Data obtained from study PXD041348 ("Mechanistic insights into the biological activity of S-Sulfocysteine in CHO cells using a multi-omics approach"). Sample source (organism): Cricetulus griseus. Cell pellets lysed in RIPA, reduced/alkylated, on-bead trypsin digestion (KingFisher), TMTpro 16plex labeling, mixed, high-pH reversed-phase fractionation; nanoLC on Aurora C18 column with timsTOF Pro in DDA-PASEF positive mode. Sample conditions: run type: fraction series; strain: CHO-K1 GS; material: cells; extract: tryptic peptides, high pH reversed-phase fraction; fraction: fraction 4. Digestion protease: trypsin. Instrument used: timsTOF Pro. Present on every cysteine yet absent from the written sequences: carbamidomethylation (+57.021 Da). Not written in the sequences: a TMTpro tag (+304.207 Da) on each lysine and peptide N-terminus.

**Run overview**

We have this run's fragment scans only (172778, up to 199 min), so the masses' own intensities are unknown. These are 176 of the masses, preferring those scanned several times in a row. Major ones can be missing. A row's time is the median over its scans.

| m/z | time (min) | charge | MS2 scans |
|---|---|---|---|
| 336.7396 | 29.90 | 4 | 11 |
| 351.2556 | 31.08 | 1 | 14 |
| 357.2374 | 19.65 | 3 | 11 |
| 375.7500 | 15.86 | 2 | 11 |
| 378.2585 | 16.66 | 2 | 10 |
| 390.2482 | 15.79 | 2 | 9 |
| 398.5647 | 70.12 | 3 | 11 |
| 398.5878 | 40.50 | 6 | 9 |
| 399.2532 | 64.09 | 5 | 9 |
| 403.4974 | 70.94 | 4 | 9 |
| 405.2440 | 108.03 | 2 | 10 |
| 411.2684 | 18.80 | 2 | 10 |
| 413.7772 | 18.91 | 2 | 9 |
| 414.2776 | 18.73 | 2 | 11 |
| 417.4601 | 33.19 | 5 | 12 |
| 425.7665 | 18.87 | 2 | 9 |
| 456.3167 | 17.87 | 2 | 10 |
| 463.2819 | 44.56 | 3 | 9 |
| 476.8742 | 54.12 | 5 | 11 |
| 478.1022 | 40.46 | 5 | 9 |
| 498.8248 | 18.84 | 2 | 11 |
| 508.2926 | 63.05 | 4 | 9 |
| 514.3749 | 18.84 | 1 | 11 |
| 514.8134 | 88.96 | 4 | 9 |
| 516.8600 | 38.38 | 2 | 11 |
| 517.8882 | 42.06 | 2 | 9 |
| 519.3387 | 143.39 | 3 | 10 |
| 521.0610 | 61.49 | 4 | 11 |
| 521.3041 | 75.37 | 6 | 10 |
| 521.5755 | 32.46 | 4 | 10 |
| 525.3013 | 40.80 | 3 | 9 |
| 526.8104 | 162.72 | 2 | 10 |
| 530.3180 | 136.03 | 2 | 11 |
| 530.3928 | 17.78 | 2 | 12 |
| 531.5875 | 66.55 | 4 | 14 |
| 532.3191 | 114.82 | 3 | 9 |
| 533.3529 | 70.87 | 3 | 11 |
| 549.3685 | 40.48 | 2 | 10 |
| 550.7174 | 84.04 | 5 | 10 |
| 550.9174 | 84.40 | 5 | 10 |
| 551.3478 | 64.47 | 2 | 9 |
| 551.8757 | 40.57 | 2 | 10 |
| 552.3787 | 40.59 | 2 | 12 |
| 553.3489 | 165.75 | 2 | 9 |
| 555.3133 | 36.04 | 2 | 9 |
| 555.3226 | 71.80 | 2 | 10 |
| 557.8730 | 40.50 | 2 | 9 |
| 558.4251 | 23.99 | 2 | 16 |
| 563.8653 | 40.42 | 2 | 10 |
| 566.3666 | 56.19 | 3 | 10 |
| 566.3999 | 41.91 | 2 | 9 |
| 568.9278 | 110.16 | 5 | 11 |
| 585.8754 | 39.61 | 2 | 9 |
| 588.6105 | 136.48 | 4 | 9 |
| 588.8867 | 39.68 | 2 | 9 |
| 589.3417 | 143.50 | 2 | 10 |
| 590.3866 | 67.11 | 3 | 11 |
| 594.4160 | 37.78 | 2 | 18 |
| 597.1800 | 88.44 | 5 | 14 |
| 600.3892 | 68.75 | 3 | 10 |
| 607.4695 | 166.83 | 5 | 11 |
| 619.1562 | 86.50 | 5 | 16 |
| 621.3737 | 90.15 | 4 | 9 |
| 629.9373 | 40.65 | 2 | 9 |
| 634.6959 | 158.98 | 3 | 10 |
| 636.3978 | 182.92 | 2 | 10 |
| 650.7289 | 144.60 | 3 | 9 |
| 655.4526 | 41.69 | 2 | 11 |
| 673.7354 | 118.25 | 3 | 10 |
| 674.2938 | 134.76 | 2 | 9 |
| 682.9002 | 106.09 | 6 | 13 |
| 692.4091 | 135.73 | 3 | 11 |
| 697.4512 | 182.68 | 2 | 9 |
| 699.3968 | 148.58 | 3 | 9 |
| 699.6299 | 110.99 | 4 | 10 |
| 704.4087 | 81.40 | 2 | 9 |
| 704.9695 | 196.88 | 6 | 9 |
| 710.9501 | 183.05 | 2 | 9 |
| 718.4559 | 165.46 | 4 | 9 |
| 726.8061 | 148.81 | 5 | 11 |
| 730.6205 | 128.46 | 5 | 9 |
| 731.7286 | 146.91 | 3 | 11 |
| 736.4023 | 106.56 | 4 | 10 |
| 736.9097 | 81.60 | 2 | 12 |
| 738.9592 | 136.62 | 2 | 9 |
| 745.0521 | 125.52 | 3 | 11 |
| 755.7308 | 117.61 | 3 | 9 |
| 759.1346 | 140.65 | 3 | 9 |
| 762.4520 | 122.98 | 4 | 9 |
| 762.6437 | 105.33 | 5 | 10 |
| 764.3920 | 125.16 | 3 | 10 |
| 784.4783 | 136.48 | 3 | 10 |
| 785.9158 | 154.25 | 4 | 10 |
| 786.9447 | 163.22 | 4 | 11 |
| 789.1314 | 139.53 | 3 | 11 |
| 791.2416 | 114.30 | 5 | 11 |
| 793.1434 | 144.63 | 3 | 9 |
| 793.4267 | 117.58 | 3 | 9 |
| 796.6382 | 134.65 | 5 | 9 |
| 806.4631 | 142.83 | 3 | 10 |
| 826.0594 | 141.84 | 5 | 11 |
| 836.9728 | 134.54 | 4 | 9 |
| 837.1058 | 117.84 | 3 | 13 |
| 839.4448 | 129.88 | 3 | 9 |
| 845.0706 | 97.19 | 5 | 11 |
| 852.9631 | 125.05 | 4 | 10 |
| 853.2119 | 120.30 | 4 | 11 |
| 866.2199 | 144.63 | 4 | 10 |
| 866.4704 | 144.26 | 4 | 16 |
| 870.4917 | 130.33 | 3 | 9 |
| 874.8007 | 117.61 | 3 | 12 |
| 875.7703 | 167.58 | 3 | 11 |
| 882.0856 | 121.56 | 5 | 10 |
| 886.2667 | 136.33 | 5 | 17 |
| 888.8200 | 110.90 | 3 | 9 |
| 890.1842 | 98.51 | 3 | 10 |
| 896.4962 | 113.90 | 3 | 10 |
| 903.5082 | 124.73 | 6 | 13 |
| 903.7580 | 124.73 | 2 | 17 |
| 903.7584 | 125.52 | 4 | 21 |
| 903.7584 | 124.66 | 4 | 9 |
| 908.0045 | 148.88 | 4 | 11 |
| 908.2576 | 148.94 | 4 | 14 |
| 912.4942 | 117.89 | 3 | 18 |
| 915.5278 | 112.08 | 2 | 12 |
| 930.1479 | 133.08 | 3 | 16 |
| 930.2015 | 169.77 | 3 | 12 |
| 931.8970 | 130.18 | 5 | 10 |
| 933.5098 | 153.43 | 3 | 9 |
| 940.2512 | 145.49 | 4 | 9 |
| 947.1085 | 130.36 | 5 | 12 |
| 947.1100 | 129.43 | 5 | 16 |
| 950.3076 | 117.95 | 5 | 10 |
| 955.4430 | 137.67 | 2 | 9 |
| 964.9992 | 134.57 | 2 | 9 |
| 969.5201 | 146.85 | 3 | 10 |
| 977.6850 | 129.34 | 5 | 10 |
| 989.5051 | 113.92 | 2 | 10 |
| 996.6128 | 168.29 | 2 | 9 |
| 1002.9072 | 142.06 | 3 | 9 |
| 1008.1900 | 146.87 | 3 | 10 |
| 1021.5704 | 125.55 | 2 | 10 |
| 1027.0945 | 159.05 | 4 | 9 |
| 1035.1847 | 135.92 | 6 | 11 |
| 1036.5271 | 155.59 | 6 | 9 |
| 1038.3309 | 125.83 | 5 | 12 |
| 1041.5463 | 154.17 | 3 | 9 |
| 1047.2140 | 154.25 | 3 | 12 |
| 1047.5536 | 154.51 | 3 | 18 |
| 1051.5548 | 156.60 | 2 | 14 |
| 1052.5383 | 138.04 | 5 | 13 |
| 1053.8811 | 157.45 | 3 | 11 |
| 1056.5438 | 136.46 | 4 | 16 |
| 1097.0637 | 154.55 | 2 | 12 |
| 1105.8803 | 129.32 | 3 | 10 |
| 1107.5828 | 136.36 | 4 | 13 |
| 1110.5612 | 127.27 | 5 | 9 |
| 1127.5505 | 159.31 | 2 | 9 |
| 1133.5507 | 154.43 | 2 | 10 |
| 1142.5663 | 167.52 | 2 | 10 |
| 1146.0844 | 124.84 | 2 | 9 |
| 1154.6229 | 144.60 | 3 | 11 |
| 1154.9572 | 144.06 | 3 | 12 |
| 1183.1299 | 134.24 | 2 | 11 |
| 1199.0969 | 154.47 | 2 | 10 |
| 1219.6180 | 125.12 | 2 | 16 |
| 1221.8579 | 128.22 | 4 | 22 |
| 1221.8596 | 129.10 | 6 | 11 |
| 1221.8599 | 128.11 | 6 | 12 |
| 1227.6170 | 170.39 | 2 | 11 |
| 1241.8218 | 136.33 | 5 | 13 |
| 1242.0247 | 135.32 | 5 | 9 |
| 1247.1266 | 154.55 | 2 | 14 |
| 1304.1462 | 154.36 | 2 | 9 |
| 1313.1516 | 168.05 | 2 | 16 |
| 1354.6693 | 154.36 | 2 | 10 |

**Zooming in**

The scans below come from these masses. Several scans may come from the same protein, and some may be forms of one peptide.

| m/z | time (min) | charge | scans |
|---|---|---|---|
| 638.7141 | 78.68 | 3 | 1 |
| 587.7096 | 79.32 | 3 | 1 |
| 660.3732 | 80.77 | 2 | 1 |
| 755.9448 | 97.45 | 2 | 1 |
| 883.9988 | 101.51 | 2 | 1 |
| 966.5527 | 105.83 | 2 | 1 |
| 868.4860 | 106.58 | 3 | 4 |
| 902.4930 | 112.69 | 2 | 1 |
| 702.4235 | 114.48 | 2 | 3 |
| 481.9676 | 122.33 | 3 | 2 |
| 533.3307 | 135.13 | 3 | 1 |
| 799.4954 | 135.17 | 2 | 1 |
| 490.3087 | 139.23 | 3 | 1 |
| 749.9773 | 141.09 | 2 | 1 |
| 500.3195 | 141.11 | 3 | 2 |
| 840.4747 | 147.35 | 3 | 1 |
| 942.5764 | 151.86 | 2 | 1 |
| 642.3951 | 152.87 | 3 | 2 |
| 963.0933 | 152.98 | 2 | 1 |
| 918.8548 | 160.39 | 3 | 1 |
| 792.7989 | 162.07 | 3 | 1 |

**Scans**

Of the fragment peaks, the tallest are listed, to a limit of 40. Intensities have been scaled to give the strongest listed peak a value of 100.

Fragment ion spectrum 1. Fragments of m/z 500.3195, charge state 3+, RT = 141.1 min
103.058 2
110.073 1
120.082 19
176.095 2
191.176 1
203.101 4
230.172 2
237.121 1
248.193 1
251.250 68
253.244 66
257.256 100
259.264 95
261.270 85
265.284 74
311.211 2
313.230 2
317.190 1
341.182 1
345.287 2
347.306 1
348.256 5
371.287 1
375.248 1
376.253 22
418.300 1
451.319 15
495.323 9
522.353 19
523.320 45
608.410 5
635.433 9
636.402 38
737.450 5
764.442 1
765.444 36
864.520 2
Likeliest peptide: AFLEVLAK
ID confidence: very strong, 99%
Close rivals: none
From: Collagen alpha-1(XII) chain (H671_4g11986, A0A061I412)
Peak assignments:
b2	523.320
b3	636.402
b4	765.444
b1	376.253
Imm-F	120.082
y2	522.353
y1	451.319
a2	495.323
y3	635.433
a4	737.450
a3	608.410
a1	348.256
b5	864.520

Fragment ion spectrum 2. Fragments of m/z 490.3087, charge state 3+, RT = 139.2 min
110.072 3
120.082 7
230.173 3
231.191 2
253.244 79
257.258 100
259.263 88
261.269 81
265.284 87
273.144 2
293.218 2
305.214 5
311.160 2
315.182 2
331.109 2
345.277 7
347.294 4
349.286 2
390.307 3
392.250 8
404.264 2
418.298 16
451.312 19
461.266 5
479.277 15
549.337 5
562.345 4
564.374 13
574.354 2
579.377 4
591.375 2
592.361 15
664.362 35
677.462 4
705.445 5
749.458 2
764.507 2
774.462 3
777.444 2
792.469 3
Likeliest peptide: LMDLLQK
ID confidence: strong, 90%
Close rivals: none
From: Probable ATP-dependent RNA helicase DDX41 (H671_3g8826, A0A061IEE5)
Peak assignments:
b3	664.362
y1	451.312
b1	418.298
tag ion	305.214
b2	549.337
y2-17	562.345
y2	579.377
a1	390.307
b4	777.444

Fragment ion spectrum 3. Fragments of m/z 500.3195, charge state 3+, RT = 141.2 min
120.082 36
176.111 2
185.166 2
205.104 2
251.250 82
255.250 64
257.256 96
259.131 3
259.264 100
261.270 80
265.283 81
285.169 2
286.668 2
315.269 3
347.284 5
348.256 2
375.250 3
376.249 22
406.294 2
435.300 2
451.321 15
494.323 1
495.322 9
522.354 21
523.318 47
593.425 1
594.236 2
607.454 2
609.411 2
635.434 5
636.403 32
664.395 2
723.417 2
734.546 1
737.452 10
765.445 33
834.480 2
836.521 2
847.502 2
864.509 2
The same precursor as scan 1 and at about the same time. The peaks in common include scan 1's b1, b2, b3, b4, b5, y1, y2 and y3.
Likeliest peptide: AFLEVLAK
ID confidence: very strong, 99%
Close rivals: none
From: Collagen alpha-1(XII) chain (H671_4g11986, A0A061I412)
Peak assignments:
b2	523.318
Imm-F	120.082
b4	765.445
b3	636.403
b1	376.249
y2	522.354
y1	451.321
a4	737.452
a2	495.322
y3	635.434
b5	864.509
a1	348.256
a5	836.521
precursor-18^3+	494.323

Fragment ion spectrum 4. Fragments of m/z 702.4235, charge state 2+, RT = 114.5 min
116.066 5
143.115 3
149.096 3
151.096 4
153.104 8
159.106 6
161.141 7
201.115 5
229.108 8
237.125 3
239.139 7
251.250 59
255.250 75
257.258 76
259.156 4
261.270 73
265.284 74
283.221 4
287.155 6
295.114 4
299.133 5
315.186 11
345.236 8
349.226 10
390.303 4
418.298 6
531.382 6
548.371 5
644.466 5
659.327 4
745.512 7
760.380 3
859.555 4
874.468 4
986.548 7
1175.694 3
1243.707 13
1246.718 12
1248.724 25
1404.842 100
Likeliest peptide: ILLTPMAAGGR
ID confidence: strong, 90%
Close rivals: none
From: Collagen alpha-1(XII) chain (H671_4g11986, A0A061I412)
Peak assignments:
y10	986.548
b4	745.512
b1	418.298
b2	531.382
b3	644.466
y7	659.327
a1	390.303
y8	760.380

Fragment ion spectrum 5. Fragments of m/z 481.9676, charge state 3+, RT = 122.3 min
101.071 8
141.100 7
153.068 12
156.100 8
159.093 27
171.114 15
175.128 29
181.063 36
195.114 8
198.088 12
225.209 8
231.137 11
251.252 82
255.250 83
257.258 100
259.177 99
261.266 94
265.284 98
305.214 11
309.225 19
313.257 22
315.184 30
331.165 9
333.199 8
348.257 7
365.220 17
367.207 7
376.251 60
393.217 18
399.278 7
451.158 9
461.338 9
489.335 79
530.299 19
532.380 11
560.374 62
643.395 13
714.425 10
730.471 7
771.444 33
Likeliest peptide: ALALGALQNIR
ID confidence: very strong, 99%
Close rivals: none
From: Collagen alpha-1(XII) chain (H671_4g11986, A0A061I412)
Peak assignments:
b2	489.335
b3	560.374
b1	376.251
y7	771.444
y4	530.299
y5	643.395
tag ion	305.214
a3	532.380
y6	714.425
a2	461.338
Imm-Q	101.071
a1	348.257
b5	730.471

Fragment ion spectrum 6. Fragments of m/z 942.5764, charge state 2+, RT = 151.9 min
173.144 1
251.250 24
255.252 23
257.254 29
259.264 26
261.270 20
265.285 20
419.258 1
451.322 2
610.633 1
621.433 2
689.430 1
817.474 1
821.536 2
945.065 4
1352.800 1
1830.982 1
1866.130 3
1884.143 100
Likeliest peptide: NIGVEVFSLGIK
ID confidence: strong, 90%
Close rivals: none
From: Collagen alpha-1(XII) chain (H671_4g11986, A0A061I412)
Peak assignments:
precursor	1884.143
y1	451.322
y5	821.536
y3	621.433
y10	1352.800
b1	419.258
b5	817.474

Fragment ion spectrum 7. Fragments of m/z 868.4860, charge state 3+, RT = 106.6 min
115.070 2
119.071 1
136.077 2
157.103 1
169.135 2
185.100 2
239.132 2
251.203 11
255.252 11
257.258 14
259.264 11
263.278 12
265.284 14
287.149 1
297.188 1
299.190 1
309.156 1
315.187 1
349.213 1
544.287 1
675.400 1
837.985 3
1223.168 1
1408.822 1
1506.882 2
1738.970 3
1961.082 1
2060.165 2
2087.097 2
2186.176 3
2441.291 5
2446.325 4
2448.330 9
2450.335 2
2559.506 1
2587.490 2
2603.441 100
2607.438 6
Likeliest peptide: IVYSPVAGTRPSESIVVPGNTR
ID confidence: weak, 60%
Close rivals: none
From: Collagen alpha-1(XII) chain (H671_4g11986, A0A061I412), if the peptide is right
Peak assignments:
y21	2186.176
y20	2087.097
b17	2060.165
Imm-Y	136.077
y5	544.287
b16	1961.082

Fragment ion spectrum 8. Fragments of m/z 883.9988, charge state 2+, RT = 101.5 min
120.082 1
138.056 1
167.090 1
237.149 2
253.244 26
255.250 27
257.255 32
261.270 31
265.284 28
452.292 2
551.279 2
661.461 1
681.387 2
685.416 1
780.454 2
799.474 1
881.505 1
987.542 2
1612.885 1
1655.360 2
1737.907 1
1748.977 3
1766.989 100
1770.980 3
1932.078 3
Likeliest peptide: FTQVTSNSFK
ID confidence: strong, 90%
Close rivals: none
From: Collagen alpha-1(XII) chain (H671_4g11986, A0A061I412)
Peak assignments:
precursor	1766.989
b4	780.454
b3	681.387
y6	987.542
b5	881.505
y3	685.416
Imm-F	120.082

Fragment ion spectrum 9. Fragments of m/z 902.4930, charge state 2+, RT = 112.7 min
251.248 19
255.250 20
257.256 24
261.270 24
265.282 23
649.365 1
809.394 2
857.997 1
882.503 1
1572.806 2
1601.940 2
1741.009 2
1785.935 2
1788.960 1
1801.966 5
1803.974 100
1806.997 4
Likeliest peptide: CALCIGGMSVK
ID confidence: strong, 90%
Close rivals: none
From: Probable ATP-dependent RNA helicase DDX41 (H671_3g8826, A0A061IEE5)
Peak assignments:
precursor	1803.974
b4	809.394
y6	882.503
b3	649.365

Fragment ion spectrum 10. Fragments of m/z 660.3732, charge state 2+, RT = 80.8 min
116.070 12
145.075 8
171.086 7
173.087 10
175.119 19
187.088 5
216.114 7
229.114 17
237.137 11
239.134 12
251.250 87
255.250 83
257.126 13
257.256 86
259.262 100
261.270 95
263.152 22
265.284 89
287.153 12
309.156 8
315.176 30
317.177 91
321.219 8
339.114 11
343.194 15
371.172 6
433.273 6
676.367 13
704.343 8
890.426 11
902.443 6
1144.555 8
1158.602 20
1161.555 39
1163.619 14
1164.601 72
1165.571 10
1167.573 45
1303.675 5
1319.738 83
Likeliest peptide: ITWSQAPGR
ID confidence: strong, 90%
Close rivals: none
From: Collagen alpha-1(XII) chain (H671_4g11986, A0A061I412)
Peak assignments:
precursor	1319.738
y1	175.119
y8	902.443

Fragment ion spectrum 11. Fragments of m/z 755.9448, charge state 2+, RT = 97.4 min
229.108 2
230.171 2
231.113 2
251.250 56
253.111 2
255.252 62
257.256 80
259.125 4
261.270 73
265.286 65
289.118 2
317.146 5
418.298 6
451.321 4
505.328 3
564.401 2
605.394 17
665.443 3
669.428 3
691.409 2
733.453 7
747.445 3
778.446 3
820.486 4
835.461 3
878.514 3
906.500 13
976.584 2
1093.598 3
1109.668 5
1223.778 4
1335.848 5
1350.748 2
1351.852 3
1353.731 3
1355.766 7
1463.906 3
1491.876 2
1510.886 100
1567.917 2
Likeliest peptide: LSWSGAPGK
ID confidence: strong, 90%
Close rivals: none
From: Collagen alpha-1(XII) chain (H671_4g11986, A0A061I412)
Peak assignments:
precursor	1510.886
y3	605.394
b6	906.500
y5	733.453
b1	418.298
y6	820.486
y1	451.321
b2	505.328
b5	835.461
b4	778.446
y8	1093.598
b3	691.409

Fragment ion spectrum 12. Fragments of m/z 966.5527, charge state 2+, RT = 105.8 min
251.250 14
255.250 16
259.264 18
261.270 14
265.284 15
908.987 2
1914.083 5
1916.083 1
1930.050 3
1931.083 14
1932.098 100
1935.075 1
Likeliest peptide: SGNTGIATTFINK
ID confidence: weak, 60%
Close rivals: none
From: Probable ATP-dependent RNA helicase DDX41 (H671_3g8826, A0A061IEE5), if the peptide is right
Peak assignments:
precursor	1932.098

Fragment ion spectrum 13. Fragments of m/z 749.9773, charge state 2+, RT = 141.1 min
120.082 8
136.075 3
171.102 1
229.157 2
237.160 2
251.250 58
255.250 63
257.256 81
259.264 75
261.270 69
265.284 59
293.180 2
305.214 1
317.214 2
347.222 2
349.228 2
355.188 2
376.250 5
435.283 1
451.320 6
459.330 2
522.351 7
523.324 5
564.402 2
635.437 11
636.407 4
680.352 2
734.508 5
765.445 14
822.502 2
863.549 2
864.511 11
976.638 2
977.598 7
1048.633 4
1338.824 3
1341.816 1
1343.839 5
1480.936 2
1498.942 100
The same neutral mass as scan 1, in a different charge state and at about the same time. The peaks in common include scan 1's b1, b2, b3, b4, b5, y1, y2 and y3.
Likeliest peptide: AFLEVLAK
ID confidence: strong, 90%
Close rivals: none
From: Collagen alpha-1(XII) chain (H671_4g11986, A0A061I412)
Peak assignments:
precursor	1498.942
b4	765.445
y3	635.437
b5	864.511
Imm-F	120.082
b6	977.598
y2	522.351
y1	451.320
b1	376.250
b2	523.324
y4	734.508
b7	1048.633
b3	636.407
y5	863.549
y6	976.638
tag ion	305.214

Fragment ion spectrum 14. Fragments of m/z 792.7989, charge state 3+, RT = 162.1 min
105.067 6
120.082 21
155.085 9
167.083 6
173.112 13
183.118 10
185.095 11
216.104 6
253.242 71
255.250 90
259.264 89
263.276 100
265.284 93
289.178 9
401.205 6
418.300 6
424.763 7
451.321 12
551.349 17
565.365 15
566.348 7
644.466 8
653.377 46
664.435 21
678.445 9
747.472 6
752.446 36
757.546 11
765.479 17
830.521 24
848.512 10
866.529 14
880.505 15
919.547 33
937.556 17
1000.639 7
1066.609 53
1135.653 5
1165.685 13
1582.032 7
Likeliest peptide: LLLLEGGPGSPSCLLGGK
ID confidence: strong, 90%
Close rivals: none
From: Probable E3 ubiquitin-protein ligase HECTD4 isoform X2 (Hectd4, A0A9J7FW65)
Peak assignments:
y3	565.365
y1	451.321
b4	757.546
y4	678.445
b3	644.466
b7	1000.639
b1	418.300
y8	1135.653
Apparently also in the isolation window: VFLTTAEVISQQVSDK, 3+, precursor 791.79. Ions: b2 551.349, y2 566.348, y3 653.377, b3 664.435, y4 752.446, b5 866.529, y5 880.505, b7 1066.609, b8 1165.685

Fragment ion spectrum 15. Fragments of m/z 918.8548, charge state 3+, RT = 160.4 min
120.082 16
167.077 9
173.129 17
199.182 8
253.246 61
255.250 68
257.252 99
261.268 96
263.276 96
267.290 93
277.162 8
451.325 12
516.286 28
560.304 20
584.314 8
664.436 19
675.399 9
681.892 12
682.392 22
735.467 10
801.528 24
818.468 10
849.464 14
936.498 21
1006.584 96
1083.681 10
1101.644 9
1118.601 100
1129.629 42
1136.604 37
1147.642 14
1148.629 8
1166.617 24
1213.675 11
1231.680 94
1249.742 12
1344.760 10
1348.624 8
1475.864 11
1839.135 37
Likeliest peptide: ELQSSSLSLLLLCPSSAVNK
ID confidence: very strong, 99%
Close rivals: none
From: Probable E3 ubiquitin-protein ligase HECTD4 isoform X2 (Hectd4, A0A9J7FW65)
Peak assignments:
b8-18	1118.601
y7	1006.584
b9-18	1231.680
b8	1136.604
y8	1166.617
b6	936.498
y3	664.436
b5	849.464
y1	451.325
b11	1475.864
y4	735.467
b10-18	1344.760
b3	675.399

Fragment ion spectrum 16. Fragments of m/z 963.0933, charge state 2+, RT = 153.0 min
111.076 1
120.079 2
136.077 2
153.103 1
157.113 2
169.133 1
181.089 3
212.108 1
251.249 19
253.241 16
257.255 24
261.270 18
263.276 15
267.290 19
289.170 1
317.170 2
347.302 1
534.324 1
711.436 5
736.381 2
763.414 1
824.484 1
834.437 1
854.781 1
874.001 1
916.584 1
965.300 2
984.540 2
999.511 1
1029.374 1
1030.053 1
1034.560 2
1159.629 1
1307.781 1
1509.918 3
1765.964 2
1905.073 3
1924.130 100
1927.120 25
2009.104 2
Likeliest peptide: SLLQAVANLPYK
ID confidence: strong, 90%
Close rivals: none
From: Collagen alpha-1(XII) chain (H671_4g11986, A0A061I412)
Peak assignments:
y3	711.436
Imm-Y	136.077
b6	916.584
y9	1307.781

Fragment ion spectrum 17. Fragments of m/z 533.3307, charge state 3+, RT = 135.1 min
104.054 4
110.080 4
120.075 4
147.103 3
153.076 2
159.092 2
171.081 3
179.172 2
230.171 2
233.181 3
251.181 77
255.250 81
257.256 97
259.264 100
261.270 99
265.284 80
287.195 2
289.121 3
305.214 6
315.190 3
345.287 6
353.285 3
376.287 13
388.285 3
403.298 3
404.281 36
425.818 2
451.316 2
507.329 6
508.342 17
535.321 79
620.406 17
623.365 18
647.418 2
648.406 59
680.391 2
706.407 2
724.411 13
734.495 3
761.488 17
Likeliest peptide: VMILITDGK
ID confidence: very strong, 99%
Close rivals: none
From: Collagen alpha-1(XII) chain (H671_4g11986, A0A061I412)
Peak assignments:
b2	535.321
b3	648.406
b1	404.281
y3	623.365
a3	620.406
y2	508.342
b4	761.488
a1	376.287
y4	724.411
tag ion	305.214
a2	507.329
Imm-M	104.054
y1	451.316
y4-18	706.407

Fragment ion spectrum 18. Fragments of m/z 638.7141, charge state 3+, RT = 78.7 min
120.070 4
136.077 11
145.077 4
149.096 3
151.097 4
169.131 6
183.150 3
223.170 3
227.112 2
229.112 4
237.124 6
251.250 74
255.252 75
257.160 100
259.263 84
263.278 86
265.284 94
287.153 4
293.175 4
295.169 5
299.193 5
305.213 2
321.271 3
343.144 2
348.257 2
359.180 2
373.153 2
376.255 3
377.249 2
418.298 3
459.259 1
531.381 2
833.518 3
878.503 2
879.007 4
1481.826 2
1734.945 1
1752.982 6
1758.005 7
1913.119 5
Likeliest peptide: IIYRPVSGGESK
ID confidence: weak, 60%
Close rivals: none
From: Collagen alpha-1(XII) chain (H671_4g11986, A0A061I412), if the peptide is right
Peak assignments:
Imm-Y	136.077
b4-17	833.518
b1	418.298
tag ion	305.213
b2	531.381

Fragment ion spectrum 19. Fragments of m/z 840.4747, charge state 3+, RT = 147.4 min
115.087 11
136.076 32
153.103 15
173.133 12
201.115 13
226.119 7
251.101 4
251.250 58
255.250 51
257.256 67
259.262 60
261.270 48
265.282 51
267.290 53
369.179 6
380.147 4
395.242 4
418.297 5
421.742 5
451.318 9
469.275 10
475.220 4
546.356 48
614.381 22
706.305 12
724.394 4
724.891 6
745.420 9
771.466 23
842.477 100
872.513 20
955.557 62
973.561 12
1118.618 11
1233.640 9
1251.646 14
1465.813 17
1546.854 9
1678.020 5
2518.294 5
Likeliest peptide: LQPQTTYDITVLPMYK
ID confidence: very strong, 99%
Close rivals: none
From: Collagen alpha-1(XII) chain (H671_4g11986, A0A061I412)
Peak assignments:
y4	842.477
y5	955.557
b2	546.356
Imm-Y	136.076
b4	771.466
y2	614.381
b5	872.513
b8	1251.646
internal-PQTTYD	706.305
b6	973.561
b7-18	1118.618
b8-18	1233.640
y3	745.420
y1	451.318
y10	1546.854
internal-QP	226.119
y4^2+	421.742
b1	418.297
internal-TYD	380.147

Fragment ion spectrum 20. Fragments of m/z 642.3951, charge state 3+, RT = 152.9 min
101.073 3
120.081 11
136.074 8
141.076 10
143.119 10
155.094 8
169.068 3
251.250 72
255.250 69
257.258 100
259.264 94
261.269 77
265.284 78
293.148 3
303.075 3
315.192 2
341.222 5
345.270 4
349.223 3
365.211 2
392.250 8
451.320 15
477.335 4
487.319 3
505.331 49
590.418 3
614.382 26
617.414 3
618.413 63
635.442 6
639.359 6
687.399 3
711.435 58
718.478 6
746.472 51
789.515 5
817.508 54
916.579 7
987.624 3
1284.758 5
Likeliest peptide: SLLQAVANLPYK
ID confidence: very strong, 99%
Close rivals: none
From: Collagen alpha-1(XII) chain (H671_4g11986, A0A061I412)
Peak assignments:
b3	618.413
y3	711.435
b5	817.508
b4	746.472
b2	505.331
y2	614.382
y1	451.320
b1	392.250
Imm-Y	136.074
b6	916.579
a4	718.478
a5	789.515
a2	477.335
a3	590.418
b7	987.624
b2-18	487.319

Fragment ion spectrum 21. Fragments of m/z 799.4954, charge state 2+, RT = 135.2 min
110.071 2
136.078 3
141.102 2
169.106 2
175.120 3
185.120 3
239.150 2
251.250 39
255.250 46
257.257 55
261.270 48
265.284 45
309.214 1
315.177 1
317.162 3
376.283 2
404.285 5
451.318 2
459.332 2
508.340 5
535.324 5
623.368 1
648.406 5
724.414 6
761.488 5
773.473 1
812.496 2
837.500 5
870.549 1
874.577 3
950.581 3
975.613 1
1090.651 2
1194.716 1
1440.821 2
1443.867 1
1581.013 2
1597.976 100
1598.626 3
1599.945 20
The same neutral mass as scan 17, at another charge and at about the same time. Shared peaks include that scan's b1, b2, b3, b4, y1, y2, y3 and y4.
Likeliest peptide: VMILITDGK
ID confidence: strong, 90%
Close rivals: none
From: Collagen alpha-1(XII) chain (H671_4g11986, A0A061I412)
Peak assignments:
precursor	1597.976
y4	724.414
b3	648.406
b2	535.324
b4	761.488
y5	837.500
b1	404.285
y2	508.340
b5	874.577
y6	950.581
b7	1090.651
a1	376.283
y1	451.318
b6	975.613
y3	623.368
y8	1194.716

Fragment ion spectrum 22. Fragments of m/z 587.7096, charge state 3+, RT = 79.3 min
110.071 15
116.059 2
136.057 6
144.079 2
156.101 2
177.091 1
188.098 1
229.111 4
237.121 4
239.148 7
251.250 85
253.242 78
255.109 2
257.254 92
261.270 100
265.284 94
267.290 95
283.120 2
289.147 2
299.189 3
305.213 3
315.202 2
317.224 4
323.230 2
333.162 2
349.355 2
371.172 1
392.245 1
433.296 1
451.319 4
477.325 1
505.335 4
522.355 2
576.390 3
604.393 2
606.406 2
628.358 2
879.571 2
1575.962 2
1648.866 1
Likeliest peptide: KIQNFAK
ID confidence: strong, 90%
Close rivals: none
From: Probable ATP-dependent RNA helicase DDX41 (H671_3g8826, A0A061IEE5)
Peak assignments:
y1	451.319
y2-17	505.335
tag ion	305.213
y2	522.355
y4^2+	392.245

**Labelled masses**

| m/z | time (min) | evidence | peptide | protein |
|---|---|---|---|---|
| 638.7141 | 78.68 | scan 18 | IIYRPVSGGESK (uncertain) | Collagen alpha-1(XII) chain (A0A061I412), if the peptide is right |
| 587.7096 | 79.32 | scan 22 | KIQNFAK | Probable ATP-dependent RNA helicase DDX41 (A0A061IEE5) |
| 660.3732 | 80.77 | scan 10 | ITWSQAPGR | Collagen alpha-1(XII) chain (A0A061I412) |
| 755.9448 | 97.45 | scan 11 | LSWSGAPGK | Collagen alpha-1(XII) chain (A0A061I412) |
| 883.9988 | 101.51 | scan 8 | FTQVTSNSFK | Collagen alpha-1(XII) chain (A0A061I412) |
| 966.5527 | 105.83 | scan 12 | SGNTGIATTFINK (uncertain) | Probable ATP-dependent RNA helicase DDX41 (A0A061IEE5), if the peptide is right |
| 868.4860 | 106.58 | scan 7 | IVYSPVAGTRPSESIVVPGNTR (uncertain) | Collagen alpha-1(XII) chain (A0A061I412), if the peptide is right |
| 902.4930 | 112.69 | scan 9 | CALCIGGMSVK | Probable ATP-dependent RNA helicase DDX41 (A0A061IEE5) |
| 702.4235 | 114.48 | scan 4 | ILLTPMAAGGR | Collagen alpha-1(XII) chain (A0A061I412) |
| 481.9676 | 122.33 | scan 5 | ALALGALQNIR | Collagen alpha-1(XII) chain (A0A061I412) |
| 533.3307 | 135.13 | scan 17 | VMILITDGK | Collagen alpha-1(XII) chain (A0A061I412) |
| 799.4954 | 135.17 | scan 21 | VMILITDGK | Collagen alpha-1(XII) chain (A0A061I412) |
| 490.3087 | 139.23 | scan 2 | LMDLLQK | Probable ATP-dependent RNA helicase DDX41 (A0A061IEE5) |
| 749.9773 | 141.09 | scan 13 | AFLEVLAK | Collagen alpha-1(XII) chain (A0A061I412) |
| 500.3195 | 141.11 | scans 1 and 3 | AFLEVLAK | Collagen alpha-1(XII) chain (A0A061I412) |
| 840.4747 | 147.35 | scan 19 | LQPQTTYDITVLPMYK | Collagen alpha-1(XII) chain (A0A061I412) |
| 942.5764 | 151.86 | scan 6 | NIGVEVFSLGIK | Collagen alpha-1(XII) chain (A0A061I412) |
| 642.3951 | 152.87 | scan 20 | SLLQAVANLPYK | Collagen alpha-1(XII) chain (A0A061I412) |
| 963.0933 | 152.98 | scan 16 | SLLQAVANLPYK | Collagen alpha-1(XII) chain (A0A061I412) |
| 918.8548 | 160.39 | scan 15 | ELQSSSLSLLLLCPSSAVNK | Hectd4 |
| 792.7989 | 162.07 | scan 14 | LLLLEGGPGSPSCLLGGK | Hectd4 |

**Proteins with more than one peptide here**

- Scans 1, 3, 4, 5, 6, 8, 10, 11, 13, 16, 17, 19, 20 and 21: 10 peptides of Collagen alpha-1(XII) chain (H671_4g11986, A0A061I412). These scans cover residues 266-277, 366-376, 461-468, 544-552, 640-649, 741-749, 832-840, 1055-1070, 1261-1272 and 2468-2478 of its 3201 residues. Scans 7 and 18 may belong here too.
- Scans 2, 9 and 22: 3 peptides of Probable ATP-dependent RNA helicase DDX41 (H671_3g8826, A0A061IEE5). These scans cover residues 294-304, 324-330 and 401-407 of its 642 residues. Scan 12 may belong here too.
- Scans 14 and 15: 2 peptides of Probable E3 ubiquitin-protein ligase HECTD4 isoform X2 (Hectd4, A0A9J7FW65). These scans cover residues 264-281 and 4098-4117 of its 4432 residues.